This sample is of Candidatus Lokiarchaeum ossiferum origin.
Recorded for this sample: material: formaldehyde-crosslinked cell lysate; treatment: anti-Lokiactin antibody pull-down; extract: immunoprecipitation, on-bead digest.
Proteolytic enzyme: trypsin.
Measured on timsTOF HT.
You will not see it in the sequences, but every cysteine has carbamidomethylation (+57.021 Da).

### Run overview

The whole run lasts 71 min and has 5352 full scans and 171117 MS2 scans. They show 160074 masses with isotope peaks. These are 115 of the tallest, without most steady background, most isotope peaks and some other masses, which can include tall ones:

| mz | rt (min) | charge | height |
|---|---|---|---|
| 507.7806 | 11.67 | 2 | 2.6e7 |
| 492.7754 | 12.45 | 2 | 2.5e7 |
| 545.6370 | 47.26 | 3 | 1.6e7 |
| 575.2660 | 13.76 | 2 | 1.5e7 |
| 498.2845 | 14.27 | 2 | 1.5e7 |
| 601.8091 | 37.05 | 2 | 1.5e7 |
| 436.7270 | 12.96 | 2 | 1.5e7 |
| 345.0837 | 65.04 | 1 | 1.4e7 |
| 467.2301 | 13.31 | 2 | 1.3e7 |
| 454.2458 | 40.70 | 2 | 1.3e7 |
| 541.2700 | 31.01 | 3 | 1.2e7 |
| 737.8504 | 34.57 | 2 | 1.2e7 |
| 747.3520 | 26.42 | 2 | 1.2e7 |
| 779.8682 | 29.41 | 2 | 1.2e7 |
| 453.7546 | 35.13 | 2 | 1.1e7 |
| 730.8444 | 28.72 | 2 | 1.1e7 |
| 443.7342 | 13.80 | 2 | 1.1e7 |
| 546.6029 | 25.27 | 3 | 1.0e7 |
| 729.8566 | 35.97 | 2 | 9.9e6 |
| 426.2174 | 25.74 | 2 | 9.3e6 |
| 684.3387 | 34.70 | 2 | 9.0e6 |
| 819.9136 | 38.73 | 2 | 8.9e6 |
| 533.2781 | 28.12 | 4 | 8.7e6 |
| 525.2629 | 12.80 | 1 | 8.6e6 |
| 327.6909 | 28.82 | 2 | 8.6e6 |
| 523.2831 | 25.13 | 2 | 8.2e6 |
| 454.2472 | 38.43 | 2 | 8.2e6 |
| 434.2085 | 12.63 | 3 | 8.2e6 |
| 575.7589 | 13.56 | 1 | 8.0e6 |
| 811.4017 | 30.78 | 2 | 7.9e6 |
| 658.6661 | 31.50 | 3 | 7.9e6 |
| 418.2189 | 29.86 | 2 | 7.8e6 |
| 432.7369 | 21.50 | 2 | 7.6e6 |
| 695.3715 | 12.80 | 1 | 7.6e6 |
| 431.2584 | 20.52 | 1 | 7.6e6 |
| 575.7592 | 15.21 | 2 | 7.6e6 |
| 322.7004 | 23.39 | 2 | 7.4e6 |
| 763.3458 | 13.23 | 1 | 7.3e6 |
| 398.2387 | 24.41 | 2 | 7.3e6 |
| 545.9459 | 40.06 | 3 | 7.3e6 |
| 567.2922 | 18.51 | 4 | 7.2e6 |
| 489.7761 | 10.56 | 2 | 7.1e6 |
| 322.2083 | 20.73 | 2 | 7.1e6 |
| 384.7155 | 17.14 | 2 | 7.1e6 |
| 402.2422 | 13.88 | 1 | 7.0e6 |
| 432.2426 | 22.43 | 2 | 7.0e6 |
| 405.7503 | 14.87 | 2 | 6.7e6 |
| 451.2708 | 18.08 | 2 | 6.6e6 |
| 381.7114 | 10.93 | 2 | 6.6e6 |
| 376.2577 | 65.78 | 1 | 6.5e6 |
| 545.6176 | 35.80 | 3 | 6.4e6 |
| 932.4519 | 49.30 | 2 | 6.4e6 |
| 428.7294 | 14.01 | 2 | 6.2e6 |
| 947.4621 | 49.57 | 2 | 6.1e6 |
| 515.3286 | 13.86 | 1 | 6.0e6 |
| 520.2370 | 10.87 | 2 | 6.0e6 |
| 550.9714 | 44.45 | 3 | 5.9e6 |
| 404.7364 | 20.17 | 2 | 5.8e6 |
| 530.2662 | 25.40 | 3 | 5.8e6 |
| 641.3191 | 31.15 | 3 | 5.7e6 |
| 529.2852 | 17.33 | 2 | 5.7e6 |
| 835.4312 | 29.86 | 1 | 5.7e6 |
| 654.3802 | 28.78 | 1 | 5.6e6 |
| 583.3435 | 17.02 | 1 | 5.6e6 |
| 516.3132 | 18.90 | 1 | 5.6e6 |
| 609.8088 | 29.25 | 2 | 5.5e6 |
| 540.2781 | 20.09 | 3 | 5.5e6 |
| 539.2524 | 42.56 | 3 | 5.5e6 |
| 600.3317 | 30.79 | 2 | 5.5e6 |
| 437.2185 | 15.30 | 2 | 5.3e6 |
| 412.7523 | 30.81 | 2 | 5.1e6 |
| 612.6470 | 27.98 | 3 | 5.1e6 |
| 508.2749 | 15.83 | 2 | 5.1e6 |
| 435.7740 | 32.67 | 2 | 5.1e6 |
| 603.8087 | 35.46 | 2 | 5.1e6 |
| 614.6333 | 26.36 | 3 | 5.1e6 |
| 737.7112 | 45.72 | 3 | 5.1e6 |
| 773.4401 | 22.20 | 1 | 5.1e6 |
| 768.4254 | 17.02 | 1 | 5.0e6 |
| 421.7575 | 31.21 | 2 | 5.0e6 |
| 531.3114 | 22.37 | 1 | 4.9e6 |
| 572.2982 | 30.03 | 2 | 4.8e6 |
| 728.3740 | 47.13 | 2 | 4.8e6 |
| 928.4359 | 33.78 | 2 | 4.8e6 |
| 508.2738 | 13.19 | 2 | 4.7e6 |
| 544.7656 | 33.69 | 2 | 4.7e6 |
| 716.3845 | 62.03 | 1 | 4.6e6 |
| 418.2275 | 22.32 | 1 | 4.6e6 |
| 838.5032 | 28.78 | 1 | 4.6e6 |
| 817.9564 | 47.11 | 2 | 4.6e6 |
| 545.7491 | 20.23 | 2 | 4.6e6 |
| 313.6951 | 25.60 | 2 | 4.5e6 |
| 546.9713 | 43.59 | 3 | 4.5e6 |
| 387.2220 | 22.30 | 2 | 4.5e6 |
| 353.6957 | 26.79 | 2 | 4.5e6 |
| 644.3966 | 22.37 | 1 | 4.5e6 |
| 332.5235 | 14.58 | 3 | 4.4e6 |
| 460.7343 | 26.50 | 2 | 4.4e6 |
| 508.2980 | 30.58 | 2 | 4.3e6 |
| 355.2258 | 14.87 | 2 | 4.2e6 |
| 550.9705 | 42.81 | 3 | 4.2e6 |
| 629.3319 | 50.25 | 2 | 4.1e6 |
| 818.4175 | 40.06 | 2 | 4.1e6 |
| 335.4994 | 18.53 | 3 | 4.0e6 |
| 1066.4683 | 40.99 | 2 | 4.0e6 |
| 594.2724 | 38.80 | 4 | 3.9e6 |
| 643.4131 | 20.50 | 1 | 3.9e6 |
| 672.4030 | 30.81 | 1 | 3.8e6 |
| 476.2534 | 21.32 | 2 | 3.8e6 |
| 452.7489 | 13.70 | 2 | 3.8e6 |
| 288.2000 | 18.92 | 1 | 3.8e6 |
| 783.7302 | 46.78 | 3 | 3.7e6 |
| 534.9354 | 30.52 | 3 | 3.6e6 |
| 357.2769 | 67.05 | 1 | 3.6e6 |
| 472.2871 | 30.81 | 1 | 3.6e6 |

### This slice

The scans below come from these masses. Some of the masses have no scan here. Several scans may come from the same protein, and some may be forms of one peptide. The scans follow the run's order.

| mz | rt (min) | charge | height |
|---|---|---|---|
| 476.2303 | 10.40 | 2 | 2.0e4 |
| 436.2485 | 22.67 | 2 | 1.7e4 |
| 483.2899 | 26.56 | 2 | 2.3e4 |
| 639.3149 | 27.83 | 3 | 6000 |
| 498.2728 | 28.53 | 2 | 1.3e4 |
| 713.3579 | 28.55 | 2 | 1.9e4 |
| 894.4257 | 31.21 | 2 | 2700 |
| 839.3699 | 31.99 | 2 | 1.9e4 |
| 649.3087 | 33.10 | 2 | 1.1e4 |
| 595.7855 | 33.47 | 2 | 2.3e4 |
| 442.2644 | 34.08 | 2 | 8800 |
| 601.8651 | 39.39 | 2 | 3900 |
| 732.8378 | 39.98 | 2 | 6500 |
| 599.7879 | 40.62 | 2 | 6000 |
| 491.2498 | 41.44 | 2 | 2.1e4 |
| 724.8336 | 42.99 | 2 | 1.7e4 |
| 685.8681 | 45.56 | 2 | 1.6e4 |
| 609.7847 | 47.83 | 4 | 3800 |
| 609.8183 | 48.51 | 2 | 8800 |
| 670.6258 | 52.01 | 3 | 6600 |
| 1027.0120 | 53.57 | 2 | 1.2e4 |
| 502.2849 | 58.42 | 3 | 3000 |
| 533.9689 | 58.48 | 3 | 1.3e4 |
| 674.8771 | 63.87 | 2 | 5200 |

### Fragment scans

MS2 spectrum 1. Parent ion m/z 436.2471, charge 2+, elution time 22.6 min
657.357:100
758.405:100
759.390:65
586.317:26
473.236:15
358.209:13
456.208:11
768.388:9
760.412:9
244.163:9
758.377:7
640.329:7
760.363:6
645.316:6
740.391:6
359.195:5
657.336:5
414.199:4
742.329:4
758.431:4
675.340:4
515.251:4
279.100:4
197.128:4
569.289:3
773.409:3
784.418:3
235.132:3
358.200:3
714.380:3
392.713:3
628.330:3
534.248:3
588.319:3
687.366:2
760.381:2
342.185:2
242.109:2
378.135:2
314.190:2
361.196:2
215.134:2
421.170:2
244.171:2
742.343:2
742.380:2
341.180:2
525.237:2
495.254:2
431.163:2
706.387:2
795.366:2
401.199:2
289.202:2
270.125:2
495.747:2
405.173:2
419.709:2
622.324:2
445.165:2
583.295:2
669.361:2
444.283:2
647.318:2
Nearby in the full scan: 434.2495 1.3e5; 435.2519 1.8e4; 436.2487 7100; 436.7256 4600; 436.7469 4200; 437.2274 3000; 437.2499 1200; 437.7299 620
Fragment annotation: {"197.128": "b2-H2O", "244.163": "y2", "341.180": "y3-NH3", "358.209": "y3", "414.199": "int. ALDN", "456.208": "y4-NH3", "473.236": "y4", "569.289": "y5-NH3", "586.317": "y5", "628.330": "b6", "640.329": "y6-NH3", "657.357": "y6", "740.391": "y7-H2O", "758.405": "y7"}
Putative peptide: ITALDNPK (0.99)

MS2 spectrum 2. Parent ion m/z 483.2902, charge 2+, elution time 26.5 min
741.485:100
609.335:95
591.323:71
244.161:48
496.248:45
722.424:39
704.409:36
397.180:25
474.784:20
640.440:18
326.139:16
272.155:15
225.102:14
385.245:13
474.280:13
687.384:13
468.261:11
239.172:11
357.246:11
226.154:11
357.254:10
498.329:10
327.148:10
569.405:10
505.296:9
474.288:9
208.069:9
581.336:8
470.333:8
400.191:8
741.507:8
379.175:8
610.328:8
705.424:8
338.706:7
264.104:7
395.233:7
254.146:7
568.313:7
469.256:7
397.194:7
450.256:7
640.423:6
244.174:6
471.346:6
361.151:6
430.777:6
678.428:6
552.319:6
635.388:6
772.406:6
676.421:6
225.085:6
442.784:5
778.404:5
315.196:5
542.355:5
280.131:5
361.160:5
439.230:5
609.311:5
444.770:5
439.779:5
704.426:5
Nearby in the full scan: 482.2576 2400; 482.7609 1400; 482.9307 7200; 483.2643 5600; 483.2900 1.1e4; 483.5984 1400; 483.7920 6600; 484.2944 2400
Fragment annotation: {"225.102": "b2", "226.154": "y2-H2O", "244.161": "y2", "357.246": "y3", "379.175": "b4-H2O", "385.245": "int. TAVL", "397.180": "b4", "430.777": "y8-H2O++", "439.779": "y8++", "470.333": "y4", "474.288": "precursor-H2O++", "474.784": "precursor-NH3++", "496.248": "b5", "569.405": "y5", "581.336": "a6", "591.323": "b6-H2O", "609.335": "b6", "640.440": "y6", "704.409": "b7-H2O", "722.424": "b7", "741.485": "y7"}
Putative peptide: SHTAVLLPK (0.99)

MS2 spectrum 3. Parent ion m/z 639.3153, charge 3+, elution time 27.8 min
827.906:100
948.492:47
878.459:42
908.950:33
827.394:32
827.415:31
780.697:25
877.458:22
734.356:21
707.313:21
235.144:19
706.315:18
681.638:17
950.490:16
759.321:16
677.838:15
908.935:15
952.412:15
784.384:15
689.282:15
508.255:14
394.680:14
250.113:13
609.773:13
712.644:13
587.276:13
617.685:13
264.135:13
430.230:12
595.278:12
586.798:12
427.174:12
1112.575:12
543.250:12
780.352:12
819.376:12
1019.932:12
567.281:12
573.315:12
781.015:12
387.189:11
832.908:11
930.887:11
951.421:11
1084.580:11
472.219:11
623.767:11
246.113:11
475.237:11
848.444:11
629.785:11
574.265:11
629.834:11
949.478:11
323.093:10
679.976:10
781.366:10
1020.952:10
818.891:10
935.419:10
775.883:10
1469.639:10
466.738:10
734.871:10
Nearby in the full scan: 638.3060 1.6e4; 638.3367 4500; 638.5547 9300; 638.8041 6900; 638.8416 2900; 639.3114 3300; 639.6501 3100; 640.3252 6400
Fragment annotation: {"235.144": "a2", "430.230": "y8-H2O++", "734.356": "y13++", "818.891": "y15-NH3++", "827.394": "y15++", "877.458": "y8", "908.935": "y16++", "948.492": "y9", "951.421": "b8-NH3"}
Putative peptide: VYSVNNQYAGNSLACKK (0.90)

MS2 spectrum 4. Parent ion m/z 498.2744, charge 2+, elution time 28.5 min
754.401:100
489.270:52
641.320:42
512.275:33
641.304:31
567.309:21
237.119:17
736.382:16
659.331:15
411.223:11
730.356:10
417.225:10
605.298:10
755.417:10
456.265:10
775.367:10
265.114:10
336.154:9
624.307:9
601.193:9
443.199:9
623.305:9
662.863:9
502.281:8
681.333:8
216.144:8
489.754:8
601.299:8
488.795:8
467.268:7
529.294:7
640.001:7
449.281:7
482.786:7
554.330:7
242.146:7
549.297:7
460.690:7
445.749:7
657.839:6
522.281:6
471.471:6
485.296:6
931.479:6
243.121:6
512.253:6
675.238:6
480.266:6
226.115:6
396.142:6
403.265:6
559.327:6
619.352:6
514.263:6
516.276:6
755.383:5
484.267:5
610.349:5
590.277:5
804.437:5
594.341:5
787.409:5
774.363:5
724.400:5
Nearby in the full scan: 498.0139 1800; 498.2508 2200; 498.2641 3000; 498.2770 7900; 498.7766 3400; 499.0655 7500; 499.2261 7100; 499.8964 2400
Fragment annotation: {"242.146": "b2", "411.223": "y3", "484.267": "b4", "489.270": "precursor-H2O++", "489.754": "precursor-NH3++", "512.275": "y4", "567.309": "b5-H2O", "623.305": "y5-H2O", "641.320": "y5", "736.382": "y6-H2O", "754.401": "y6"}
Putative peptide: QILETYTK (0.95)

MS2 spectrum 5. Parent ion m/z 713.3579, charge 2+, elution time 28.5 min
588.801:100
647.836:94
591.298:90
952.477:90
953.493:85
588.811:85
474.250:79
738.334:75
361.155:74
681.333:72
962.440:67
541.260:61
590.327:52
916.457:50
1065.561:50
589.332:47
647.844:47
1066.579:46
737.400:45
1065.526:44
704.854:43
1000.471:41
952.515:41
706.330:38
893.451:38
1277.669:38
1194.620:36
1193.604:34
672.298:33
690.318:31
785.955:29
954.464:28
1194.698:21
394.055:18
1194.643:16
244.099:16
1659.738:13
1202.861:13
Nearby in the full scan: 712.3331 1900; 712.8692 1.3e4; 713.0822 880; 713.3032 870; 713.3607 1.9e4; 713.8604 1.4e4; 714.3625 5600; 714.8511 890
Fragment annotation: {"361.155": "b3", "588.801": "y10-NH3++", "589.332": "y5", "647.836": "y11++", "672.298": "b6-H2O", "690.318": "b6", "952.477": "y8", "1065.561": "y9"}
Putative peptide: MTQLSEFGEQKK (0.99)

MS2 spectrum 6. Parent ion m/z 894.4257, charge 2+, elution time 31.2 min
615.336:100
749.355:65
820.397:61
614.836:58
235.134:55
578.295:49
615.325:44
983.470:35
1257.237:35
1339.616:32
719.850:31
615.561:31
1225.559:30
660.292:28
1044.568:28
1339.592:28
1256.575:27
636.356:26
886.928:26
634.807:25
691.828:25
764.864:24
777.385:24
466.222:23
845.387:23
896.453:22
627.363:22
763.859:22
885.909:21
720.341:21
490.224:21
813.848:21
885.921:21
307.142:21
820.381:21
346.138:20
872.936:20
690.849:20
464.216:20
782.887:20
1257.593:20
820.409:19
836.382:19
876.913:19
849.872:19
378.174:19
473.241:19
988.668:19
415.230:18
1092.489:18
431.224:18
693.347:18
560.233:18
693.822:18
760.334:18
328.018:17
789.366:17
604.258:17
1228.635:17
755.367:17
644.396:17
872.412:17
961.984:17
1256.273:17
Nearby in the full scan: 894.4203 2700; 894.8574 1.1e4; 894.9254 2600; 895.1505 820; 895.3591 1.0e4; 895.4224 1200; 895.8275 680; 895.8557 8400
Fragment annotation: {"307.142": "y2", "378.174": "y3", "431.224": "b4-H2O", "464.216": "int. YSVN", "578.295": "y5", "660.292": "b6-NH3", "719.850": "y13++", "749.355": "y7", "820.397": "y8", "836.382": "y15-NH3++", "885.909": "precursor-NH3++", "983.470": "y9", "1225.559": "y11", "1339.616": "y12"}
Putative peptide: VYSVNNQYAGNSLACK (0.99)

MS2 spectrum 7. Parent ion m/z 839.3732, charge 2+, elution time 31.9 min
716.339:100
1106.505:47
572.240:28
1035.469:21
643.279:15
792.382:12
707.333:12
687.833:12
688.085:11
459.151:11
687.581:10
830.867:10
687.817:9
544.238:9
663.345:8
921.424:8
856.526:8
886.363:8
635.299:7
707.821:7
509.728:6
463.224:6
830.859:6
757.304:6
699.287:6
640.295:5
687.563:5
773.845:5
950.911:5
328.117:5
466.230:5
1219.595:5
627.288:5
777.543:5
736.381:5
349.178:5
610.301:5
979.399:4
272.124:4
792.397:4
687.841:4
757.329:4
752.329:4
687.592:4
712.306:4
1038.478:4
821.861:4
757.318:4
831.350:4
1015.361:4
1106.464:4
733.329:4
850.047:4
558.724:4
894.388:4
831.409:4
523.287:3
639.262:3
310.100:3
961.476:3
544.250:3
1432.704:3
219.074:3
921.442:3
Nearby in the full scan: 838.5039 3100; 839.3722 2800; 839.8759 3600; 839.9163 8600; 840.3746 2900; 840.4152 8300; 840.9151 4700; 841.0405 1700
Fragment annotation: {"349.178": "y3", "459.151": "b4", "463.224": "y4", "509.728": "y9-NH3++", "572.240": "b5", "610.301": "y11++", "640.295": "int. PDIANE", "643.279": "b6", "663.345": "y6", "707.333": "y13-H2O++", "707.821": "y13-NH3++", "716.339": "y13++", "757.318": "b7", "773.845": "y14++", "792.382": "y7", "830.859": "precursor-NH3++", "886.363": "b8", "921.424": "y8", "1035.469": "y9", "1106.505": "y10", "1219.595": "y11"}
Putative peptide: MDPDIANEESINSSR (0.99)

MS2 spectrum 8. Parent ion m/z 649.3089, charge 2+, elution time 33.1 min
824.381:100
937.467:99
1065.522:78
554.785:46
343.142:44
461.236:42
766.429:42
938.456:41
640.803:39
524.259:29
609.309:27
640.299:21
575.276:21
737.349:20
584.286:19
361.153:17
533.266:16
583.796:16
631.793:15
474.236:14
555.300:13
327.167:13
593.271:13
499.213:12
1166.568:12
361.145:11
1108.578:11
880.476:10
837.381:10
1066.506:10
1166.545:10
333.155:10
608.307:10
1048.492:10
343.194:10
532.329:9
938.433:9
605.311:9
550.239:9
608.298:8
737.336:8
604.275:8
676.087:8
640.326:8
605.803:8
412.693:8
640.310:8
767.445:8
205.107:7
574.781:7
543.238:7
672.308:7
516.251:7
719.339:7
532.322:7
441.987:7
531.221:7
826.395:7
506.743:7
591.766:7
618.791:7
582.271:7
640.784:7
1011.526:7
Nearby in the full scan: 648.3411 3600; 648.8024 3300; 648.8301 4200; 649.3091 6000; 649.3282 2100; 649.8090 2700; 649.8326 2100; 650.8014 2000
Relative to scan 5, the neutral mass is about 128.10 Da lighter. Shared peaks include that scan's b3. Shifted by that mass, divided by the ion's charge: scan 5's y5 to 461.236 (y4 here), y8 to 824.381 (y7 here), y9 to 937.467 (y8 here), y11++ to 583.796 (y10++ here).
Fragment annotation: {"333.155": "a3", "343.142": "b3-H2O", "361.153": "b3", "412.693": "y7++", "461.236": "y4", "474.236": "b4", "524.259": "y9-H2O++", "533.266": "y9++", "574.781": "y10-H2O++", "575.276": "y10-NH3++", "583.796": "y10++", "608.307": "y5", "640.299": "precursor-H2O++", "640.803": "precursor-NH3++", "672.308": "b6-H2O", "719.339": "y6-H2O", "737.349": "y6", "824.381": "y7", "837.381": "b7", "937.467": "y8", "1048.492": "y9-NH3", "1065.522": "y9", "1166.568": "y10"}
Putative peptide: MTQLSEFGEQK (0.99)

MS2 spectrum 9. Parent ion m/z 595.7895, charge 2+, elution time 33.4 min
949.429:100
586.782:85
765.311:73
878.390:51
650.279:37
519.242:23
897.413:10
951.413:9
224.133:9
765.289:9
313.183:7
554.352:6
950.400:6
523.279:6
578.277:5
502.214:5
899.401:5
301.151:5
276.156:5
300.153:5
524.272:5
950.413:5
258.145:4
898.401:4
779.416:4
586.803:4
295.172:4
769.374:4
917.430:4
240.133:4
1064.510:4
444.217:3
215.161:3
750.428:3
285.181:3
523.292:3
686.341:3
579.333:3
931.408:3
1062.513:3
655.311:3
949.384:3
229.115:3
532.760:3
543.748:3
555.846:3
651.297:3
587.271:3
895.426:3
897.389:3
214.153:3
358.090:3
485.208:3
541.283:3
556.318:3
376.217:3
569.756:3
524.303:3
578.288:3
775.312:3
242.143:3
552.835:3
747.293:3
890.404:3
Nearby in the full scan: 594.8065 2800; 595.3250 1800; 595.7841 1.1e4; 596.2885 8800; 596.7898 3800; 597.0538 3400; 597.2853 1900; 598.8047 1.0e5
Fragment annotation: {"214.153": "a2", "258.145": "y2-H2O", "276.156": "y2", "295.172": "b3-H2O", "300.153": "int. ALD", "313.183": "b3", "502.214": "y4-NH3", "519.242": "y4", "523.292": "b5-H2O", "524.272": "b5-NH3", "586.782": "precursor-H2O++", "587.271": "precursor-NH3++", "650.279": "y5", "655.311": "b6-NH3", "747.293": "y6-H2O", "765.311": "y6", "878.390": "y7", "897.413": "b8-H2O", "898.401": "b8-NH3", "899.401": "b8-NH3 M+1", "931.408": "y8-H2O", "949.429": "y8", "1062.513": "y9"}
Putative peptide: QLALDMNEEK (0.99)

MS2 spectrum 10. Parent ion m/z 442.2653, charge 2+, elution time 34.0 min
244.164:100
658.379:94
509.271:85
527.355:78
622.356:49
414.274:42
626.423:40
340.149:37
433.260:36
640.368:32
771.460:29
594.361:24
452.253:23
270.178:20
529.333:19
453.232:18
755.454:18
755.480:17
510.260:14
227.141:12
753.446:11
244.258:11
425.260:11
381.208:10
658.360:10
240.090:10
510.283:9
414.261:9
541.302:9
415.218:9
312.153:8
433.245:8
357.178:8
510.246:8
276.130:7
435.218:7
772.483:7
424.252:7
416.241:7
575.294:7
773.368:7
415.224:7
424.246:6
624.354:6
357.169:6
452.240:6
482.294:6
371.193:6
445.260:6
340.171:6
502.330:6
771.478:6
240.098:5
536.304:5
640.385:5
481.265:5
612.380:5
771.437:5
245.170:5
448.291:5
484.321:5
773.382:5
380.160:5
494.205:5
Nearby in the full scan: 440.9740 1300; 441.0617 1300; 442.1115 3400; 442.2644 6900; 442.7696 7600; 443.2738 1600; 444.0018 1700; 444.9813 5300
Fragment annotation: {"227.141": "y2-NH3", "240.098": "b2-H2O", "244.164": "y2", "340.149": "b3-NH3", "357.178": "b3", "414.274": "y4", "433.260": "precursor-H2O++", "452.253": "b4-H2O", "453.232": "b4-NH3", "509.271": "b5-H2O", "510.260": "b5-NH3", "527.355": "y5", "622.356": "b6-H2O", "626.423": "y6", "640.368": "b6", "755.454": "y7"}
Putative peptide: QEVLGIPK (0.99)

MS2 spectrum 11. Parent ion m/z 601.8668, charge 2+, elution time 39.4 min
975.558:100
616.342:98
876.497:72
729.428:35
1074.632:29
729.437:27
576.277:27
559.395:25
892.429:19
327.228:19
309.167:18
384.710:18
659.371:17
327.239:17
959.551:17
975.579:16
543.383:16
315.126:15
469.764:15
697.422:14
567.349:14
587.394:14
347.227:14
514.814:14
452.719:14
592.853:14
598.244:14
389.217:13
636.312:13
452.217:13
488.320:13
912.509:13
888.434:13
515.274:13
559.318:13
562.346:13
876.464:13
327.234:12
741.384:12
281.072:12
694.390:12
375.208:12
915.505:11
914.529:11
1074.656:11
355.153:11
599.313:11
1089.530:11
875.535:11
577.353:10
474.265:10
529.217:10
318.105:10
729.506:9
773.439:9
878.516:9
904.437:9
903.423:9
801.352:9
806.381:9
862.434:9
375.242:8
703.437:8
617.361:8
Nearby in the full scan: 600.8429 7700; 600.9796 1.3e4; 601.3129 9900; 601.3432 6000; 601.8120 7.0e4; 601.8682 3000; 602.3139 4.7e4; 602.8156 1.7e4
Fragment annotation: {"327.239": "b3", "389.217": "y4", "559.318": "y6", "559.395": "a5", "587.394": "b5", "592.853": "precursor-H2O++", "599.313": "y7-NH3", "616.342": "y7", "729.428": "y8", "876.497": "y9", "975.558": "y10", "1074.632": "y11"}
Putative peptide: KVVFLGLGNAGK (0.99)

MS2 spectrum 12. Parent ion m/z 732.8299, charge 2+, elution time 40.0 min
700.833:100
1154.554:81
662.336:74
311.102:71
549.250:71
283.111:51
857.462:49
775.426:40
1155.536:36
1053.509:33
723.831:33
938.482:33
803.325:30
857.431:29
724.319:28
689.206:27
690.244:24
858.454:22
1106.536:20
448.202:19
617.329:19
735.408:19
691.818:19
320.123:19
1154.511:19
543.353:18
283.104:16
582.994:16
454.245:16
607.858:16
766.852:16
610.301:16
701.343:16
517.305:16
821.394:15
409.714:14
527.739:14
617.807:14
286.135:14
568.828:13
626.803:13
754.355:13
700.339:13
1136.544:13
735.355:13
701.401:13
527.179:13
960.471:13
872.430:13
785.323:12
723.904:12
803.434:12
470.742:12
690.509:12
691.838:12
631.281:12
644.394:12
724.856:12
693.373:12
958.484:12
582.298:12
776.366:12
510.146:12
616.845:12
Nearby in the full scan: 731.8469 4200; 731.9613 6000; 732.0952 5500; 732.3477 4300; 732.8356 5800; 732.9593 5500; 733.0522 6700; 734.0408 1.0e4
Fragment annotation: {"283.111": "a2", "311.102": "b2", "448.202": "y4", "527.179": "b4", "549.250": "y5", "662.336": "y6", "690.244": "b5", "700.833": "precursor-CH4SO++", "723.831": "precursor-H2O++", "724.319": "precursor-NH3++", "775.426": "y7", "785.323": "b6-H2O", "803.325": "b6", "938.482": "y8", "1053.509": "y9", "1136.544": "y10-H2O", "1154.554": "y10"}
Putative peptide: M[Oxidation]YTDYLITDADK (0.99)

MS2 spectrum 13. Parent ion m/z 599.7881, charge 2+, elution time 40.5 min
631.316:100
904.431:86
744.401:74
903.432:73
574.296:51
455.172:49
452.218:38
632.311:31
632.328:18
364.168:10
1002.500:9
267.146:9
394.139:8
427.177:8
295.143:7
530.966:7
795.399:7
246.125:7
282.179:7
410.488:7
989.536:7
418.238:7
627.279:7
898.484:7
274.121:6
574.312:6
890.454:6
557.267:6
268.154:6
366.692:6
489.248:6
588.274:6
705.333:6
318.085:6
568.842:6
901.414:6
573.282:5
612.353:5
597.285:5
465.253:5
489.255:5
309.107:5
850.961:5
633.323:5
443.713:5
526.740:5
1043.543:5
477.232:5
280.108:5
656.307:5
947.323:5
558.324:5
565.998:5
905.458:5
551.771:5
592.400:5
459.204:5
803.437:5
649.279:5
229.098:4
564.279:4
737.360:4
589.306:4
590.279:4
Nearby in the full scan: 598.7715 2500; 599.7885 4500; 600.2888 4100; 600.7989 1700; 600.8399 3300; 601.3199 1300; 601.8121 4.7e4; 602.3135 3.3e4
Fragment annotation: {"246.125": "int. CL-CO", "267.146": "a2", "274.121": "int. CL", "295.143": "b2", "427.177": "a3", "443.713": "y8-H2O++", "455.172": "b3", "557.267": "y5-NH3", "574.296": "y5", "631.316": "y6", "744.401": "y7", "904.431": "y8"}
Putative peptide: FFCLGPTNSR (0.99)

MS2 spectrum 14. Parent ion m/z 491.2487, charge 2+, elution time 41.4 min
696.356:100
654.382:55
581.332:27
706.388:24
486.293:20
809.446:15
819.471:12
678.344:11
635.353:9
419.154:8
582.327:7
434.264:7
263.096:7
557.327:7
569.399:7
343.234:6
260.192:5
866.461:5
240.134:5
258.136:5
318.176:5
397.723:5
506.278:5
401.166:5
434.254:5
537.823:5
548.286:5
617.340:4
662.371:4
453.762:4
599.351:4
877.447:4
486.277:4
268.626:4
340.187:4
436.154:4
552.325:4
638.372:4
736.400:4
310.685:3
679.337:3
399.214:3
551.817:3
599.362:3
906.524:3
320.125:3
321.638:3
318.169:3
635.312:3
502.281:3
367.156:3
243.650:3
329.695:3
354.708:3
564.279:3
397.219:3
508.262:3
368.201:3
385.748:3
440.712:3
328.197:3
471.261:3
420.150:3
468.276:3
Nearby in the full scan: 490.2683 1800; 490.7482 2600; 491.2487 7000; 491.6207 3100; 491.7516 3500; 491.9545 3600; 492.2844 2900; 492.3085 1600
Fragment annotation: {"260.192": "y2", "401.166": "b4", "434.264": "y4", "581.332": "y5", "678.344": "y6-H2O", "679.337": "y6-NH3", "696.356": "y6", "809.446": "y7", "866.461": "y8"}
Putative peptide: DGLDFSSIK (0.99)

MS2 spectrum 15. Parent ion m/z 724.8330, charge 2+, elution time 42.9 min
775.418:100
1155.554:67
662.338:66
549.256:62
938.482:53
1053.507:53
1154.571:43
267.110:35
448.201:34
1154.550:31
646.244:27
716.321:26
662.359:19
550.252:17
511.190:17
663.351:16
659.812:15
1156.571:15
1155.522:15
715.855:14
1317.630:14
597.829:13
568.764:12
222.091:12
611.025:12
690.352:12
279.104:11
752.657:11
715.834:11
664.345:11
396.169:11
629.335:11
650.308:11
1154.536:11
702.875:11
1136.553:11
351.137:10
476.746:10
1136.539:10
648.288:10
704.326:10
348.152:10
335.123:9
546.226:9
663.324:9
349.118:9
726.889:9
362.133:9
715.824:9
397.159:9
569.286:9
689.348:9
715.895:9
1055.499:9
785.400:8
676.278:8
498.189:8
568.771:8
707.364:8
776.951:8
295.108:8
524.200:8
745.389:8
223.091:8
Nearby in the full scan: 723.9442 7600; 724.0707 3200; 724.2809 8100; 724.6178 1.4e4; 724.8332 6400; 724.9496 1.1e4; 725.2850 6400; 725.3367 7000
Relative to scan 12, this peptide measures about 15.99 Da lighter. Shared peaks include that scan's y4, y5, y6, y7, y8, y9 and y10. Moved by the same mass: that scan's b2 to 295.108, b4 to 511.190.
Fragment annotation: {"295.108": "b2", "448.201": "y4", "511.190": "b4", "549.256": "y5", "568.771": "y10-H2O++", "650.308": "y11-H2O++", "662.338": "y6", "715.824": "precursor-H2O++", "716.321": "precursor-NH3++", "775.418": "y7", "938.482": "y8", "1053.507": "y9", "1136.553": "y10-H2O", "1154.550": "y10", "1317.630": "y11"}
Putative peptide: MYTDYLITDADK (0.99)

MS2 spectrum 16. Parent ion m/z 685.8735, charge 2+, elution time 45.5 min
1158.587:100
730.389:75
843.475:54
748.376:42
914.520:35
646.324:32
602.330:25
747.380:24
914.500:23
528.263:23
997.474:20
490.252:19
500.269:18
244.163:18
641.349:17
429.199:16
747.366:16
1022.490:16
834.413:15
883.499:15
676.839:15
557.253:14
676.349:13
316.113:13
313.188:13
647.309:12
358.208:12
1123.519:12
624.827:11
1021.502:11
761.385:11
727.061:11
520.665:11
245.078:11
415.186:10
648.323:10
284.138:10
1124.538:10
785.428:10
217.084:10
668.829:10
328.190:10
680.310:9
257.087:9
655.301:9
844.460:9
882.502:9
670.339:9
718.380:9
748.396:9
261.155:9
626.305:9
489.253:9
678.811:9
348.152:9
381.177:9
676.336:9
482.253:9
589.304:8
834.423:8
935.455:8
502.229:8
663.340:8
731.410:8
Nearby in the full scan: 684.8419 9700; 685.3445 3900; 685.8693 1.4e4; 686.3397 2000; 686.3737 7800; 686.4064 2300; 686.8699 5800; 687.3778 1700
Fragment annotation: {"244.163": "y2", "313.188": "int. AIQ", "316.113": "int. DEA", "328.190": "b3", "358.208": "y3", "429.199": "int. IDEA", "489.253": "y4", "500.269": "a5", "528.263": "b5", "602.330": "y5", "641.349": "b6", "730.389": "y6", "843.475": "y7", "882.502": "b8", "914.520": "y8", "1158.587": "y10"}
Putative peptide: VIDEAIQLMNPK (0.99)

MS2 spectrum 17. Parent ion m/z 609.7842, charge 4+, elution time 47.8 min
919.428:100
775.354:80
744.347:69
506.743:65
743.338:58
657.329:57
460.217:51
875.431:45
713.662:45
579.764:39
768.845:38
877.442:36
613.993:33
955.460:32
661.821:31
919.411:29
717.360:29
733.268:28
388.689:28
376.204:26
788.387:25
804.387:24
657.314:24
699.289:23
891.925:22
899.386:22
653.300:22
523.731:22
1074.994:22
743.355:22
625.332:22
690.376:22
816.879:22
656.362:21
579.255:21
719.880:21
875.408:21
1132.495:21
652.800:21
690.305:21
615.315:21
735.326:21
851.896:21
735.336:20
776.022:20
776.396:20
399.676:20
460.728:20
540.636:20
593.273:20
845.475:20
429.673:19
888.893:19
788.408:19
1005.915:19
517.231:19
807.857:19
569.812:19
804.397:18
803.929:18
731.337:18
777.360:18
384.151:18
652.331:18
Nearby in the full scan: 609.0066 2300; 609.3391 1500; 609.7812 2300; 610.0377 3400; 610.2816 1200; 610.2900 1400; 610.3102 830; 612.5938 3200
Fragment annotation: {"506.743": "y9++", "579.764": "y10-NH3++", "652.800": "y11-H2O++", "653.300": "y11-NH3++", "657.314": "b6", "661.821": "y11++", "717.360": "y6", "743.338": "y12++", "776.396": "a7", "788.387": "y7", "804.387": "b7", "807.857": "y13-H2O++", "816.879": "y13++", "851.896": "b14-NH3++", "875.431": "y8", "888.893": "b15++"}
Putative peptide: LANKDDFFYFYHSAGELNER (0.90)

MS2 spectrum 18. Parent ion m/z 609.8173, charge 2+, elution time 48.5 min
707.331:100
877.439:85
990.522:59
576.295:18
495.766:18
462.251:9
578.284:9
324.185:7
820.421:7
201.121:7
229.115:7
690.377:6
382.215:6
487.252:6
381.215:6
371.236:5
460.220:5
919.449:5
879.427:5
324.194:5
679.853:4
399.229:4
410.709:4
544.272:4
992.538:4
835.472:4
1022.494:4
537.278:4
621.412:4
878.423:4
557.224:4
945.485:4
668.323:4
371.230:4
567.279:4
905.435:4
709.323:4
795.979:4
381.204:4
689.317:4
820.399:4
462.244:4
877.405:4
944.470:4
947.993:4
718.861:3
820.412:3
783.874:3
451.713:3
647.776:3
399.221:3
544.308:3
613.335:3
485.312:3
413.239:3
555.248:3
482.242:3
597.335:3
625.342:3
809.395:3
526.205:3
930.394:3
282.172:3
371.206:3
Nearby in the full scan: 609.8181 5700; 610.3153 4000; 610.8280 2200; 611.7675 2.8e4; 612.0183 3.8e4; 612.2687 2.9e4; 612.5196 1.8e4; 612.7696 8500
Fragment annotation: {"201.121": "a2", "229.115": "b2", "324.194": "b3-H2O", "371.230": "a4", "381.215": "b4-H2O", "399.221": "b4", "410.709": "y7++", "462.251": "y4", "487.252": "y9-NH3++", "495.766": "y9++", "576.295": "y5", "625.342": "b6-H2O", "707.331": "y6", "820.421": "y7", "877.439": "y8", "990.522": "y9"}
Putative peptide: EVLGIMNGVMR (0.99)

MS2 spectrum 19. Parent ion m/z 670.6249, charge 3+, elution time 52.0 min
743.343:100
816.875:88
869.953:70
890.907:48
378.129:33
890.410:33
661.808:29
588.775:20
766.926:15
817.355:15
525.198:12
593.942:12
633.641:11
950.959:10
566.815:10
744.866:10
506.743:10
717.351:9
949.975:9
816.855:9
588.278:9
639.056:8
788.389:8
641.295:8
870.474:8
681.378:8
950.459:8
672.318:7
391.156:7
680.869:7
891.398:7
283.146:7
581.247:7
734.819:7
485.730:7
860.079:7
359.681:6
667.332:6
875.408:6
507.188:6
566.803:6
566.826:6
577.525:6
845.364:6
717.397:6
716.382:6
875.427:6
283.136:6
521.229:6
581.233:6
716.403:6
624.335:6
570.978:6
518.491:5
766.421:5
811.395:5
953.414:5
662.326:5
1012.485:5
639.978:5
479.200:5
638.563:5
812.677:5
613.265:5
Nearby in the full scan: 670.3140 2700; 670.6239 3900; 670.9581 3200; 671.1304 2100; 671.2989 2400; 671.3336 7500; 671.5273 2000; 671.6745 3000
Relative to scan 17, this peptide measures about 426.25 Da lighter. The peaks in common include that scan's y6, y7, y8, y9++, y11++, y12++ and y13++. Shifted by that mass: scan 17's b7 to 378.129 (b3 here).
Fragment annotation: {"378.129": "b3", "506.743": "y9++", "507.188": "b4-H2O", "525.198": "b4", "588.278": "y10++", "593.942": "y14+++", "661.808": "y11++", "717.351": "y6", "743.343": "y12++", "788.389": "y7", "816.875": "y13++", "875.427": "y8", "890.410": "y14++", "890.907": "y14++ M+1", "1012.485": "y9"}
Putative peptide: DDFFYFYHSAGELNER (0.99)

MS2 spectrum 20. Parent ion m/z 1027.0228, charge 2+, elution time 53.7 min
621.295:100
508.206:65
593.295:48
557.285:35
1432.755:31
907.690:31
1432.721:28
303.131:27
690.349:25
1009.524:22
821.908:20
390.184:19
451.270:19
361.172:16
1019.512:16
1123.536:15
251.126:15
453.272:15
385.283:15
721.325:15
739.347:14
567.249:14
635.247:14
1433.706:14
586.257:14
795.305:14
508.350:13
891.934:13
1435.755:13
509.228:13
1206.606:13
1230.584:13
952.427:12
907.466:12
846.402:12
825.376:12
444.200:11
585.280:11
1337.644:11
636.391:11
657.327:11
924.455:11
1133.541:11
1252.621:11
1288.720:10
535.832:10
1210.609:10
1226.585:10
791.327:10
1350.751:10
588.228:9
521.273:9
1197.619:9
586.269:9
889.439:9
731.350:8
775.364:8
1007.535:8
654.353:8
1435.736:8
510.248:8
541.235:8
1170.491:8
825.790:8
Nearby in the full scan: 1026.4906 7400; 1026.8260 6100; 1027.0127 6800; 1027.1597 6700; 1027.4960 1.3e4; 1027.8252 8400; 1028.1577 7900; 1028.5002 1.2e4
Fragment annotation: {"361.172": "b4", "451.270": "y3", "508.206": "b5", "593.295": "a6", "621.295": "b6", "775.364": "b8", "924.455": "y18-NH3++", "1432.755": "y14"}
Putative peptide: TSTAM[Oxidation]IPGGSIVGDDIAYLR (0.90)

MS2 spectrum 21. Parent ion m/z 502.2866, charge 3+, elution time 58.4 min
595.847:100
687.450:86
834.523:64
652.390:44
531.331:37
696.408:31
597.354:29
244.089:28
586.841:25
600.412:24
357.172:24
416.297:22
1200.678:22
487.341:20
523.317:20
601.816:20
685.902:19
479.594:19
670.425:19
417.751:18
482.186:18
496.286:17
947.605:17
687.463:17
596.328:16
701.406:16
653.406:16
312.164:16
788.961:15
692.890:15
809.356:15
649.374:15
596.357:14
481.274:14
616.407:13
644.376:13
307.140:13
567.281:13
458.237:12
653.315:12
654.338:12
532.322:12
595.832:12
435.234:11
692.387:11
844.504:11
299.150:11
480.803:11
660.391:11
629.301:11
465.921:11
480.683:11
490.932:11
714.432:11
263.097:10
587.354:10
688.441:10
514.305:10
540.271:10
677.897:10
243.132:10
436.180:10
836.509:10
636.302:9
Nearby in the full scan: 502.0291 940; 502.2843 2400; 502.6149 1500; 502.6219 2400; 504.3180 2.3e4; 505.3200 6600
Fragment annotation: {"416.297": "y3", "487.341": "y4", "496.286": "precursor-H2O+++", "531.331": "y9++", "586.841": "y10-H2O++", "595.847": "y10++", "600.412": "y5", "652.390": "y11++", "670.425": "y6-NH3", "687.450": "y6", "834.523": "y7", "947.605": "y8"}
Putative peptide: NSIENLFSLALKR (0.99)

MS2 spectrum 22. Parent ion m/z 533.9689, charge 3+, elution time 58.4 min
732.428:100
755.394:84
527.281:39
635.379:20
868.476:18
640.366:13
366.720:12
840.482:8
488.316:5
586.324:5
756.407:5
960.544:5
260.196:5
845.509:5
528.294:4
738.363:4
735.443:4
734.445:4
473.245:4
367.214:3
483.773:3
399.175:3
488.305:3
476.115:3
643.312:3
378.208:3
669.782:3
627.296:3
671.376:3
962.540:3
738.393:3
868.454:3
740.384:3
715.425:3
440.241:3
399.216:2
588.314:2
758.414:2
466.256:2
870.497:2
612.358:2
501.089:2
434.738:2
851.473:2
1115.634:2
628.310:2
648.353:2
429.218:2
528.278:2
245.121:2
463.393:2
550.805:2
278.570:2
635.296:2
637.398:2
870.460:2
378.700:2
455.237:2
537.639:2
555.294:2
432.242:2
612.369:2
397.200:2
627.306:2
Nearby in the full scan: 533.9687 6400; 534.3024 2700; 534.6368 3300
Fragment annotation: {"260.196": "y2", "366.720": "y6++", "378.208": "b7++", "434.738": "b8++", "488.305": "y4", "527.281": "b5", "528.294": "precursor-NH3+++", "586.324": "int. PFVEL", "612.369": "a6", "627.296": "int. PSDVLD", "635.379": "y5", "640.366": "b6", "732.428": "y6", "738.363": "b7-NH3", "755.394": "b7", "840.482": "a8", "845.509": "y7", "868.476": "b8", "960.544": "y8"}
Putative peptide: KPSDVLDLPFVELK (0.99)

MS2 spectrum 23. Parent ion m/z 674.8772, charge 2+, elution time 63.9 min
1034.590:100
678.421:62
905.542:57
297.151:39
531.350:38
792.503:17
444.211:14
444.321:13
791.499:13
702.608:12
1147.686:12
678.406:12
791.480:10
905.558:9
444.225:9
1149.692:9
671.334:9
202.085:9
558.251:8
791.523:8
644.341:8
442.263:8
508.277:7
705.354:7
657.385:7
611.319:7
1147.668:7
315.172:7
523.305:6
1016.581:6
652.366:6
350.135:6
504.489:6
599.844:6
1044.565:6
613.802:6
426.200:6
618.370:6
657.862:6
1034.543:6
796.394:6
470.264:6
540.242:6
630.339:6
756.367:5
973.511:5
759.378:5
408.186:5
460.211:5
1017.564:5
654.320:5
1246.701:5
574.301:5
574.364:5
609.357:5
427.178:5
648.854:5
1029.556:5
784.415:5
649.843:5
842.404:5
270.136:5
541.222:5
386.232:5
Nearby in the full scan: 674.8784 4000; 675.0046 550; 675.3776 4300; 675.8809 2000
Compared with scan 21, the neutral mass is about 156.10 Da lighter. Shifted by that mass: scan 21's y5 to 444.321 (y4 here), y6 to 531.350 (y5 here), y7 to 678.421 (y6 here), y8 to 791.499 (y7 here).
Fragment annotation: {"202.085": "b2", "297.151": "b3-H2O", "315.172": "b3", "426.200": "b4-H2O", "427.178": "b4-NH3", "444.211": "b4", "444.321": "y4", "470.264": "int. IENL", "531.350": "y5", "540.242": "b5-H2O", "541.222": "b5-NH3", "558.251": "b5", "654.320": "b6-NH3", "671.334": "b6", "678.421": "y6", "791.499": "y7", "905.542": "y8", "1016.581": "y9-H2O", "1017.564": "y9-NH3", "1034.590": "y9", "1147.668": "y10"}
Putative peptide: NSIENLFSLALK (0.99)

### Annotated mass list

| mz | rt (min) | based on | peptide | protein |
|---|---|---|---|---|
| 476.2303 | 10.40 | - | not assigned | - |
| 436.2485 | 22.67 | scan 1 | ITALDNPK | pckG |
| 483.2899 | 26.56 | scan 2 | SHTAVLLPK | pckG |
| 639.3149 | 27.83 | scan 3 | VYSVNNQYAGNSLACKK | pckG |
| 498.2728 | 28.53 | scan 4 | QILETYTK | Uncharacterized protein (A0ABY6HW21) |
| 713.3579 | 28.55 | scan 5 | MTQLSEFGEQKK | Uncharacterized protein (A0ABY6HW21) |
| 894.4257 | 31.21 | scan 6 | VYSVNNQYAGNSLACK | pckG |
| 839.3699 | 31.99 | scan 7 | MDPDIANEESINSSR | Uncharacterized protein (A0ABY6HW21) |
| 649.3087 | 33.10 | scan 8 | MTQLSEFGEQK | Uncharacterized protein (A0ABY6HW21) |
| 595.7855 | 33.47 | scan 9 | QLALDMNEEK | pckG |
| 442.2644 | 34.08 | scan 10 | QEVLGIPK | Uncharacterized protein (A0ABY6HW21) |
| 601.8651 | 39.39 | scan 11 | KVVFLGLGNAGK | Uncharacterized protein (A0ABY6HW21) |
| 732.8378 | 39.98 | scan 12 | M[Oxidation]YTDYLITDADK | pckG |
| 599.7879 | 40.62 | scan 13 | FFCLGPTNSR | pckG |
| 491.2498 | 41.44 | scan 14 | DGLDFSSIK | Uncharacterized protein (A0ABY6HW21) |
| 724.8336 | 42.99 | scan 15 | MYTDYLITDADK | pckG |
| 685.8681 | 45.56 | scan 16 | VIDEAIQLMNPK | pckG |
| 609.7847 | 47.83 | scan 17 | LANKDDFFYFYHSAGELNER | pckG |
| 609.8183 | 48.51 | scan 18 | EVLGIMNGVMR | pckG |
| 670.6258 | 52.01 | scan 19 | DDFFYFYHSAGELNER | pckG |
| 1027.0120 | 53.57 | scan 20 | TSTAM[Oxidation]IPGGSIVGDDIAYLR | pckG |
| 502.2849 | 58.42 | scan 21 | NSIENLFSLALKR | Uncharacterized protein (A0ABY6HW21) |
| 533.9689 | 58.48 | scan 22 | KPSDVLDLPFVELK | Uncharacterized protein (A0ABY6HW21) |
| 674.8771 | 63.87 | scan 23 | NSIENLFSLALK | Uncharacterized protein (A0ABY6HW21) |

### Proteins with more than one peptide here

- Scans 1, 2, 3, 6, 9, 12, 13, 15, 16, 17, 18, 19 and 20: 12 peptides of Phosphoenolpyruvate carboxykinase [GTP] (pckG, A0ABY6HWC6). These scans cover residues 5-16, 19-26, 30-41, 58-67, 94-102, 121-131, 139-148, 180-199, 219-235 and 282-301 of its 630 residues.
- Scans 4, 5, 7, 8, 10, 11, 14, 21, 22 and 23: 10 peptides of Uncharacterized protein (NEF87_003044, A0ABY6HW21). These scans cover residues 16-38, 90-113, 198-205, 219-233, 261-273 and 380-387 of its 400 residues.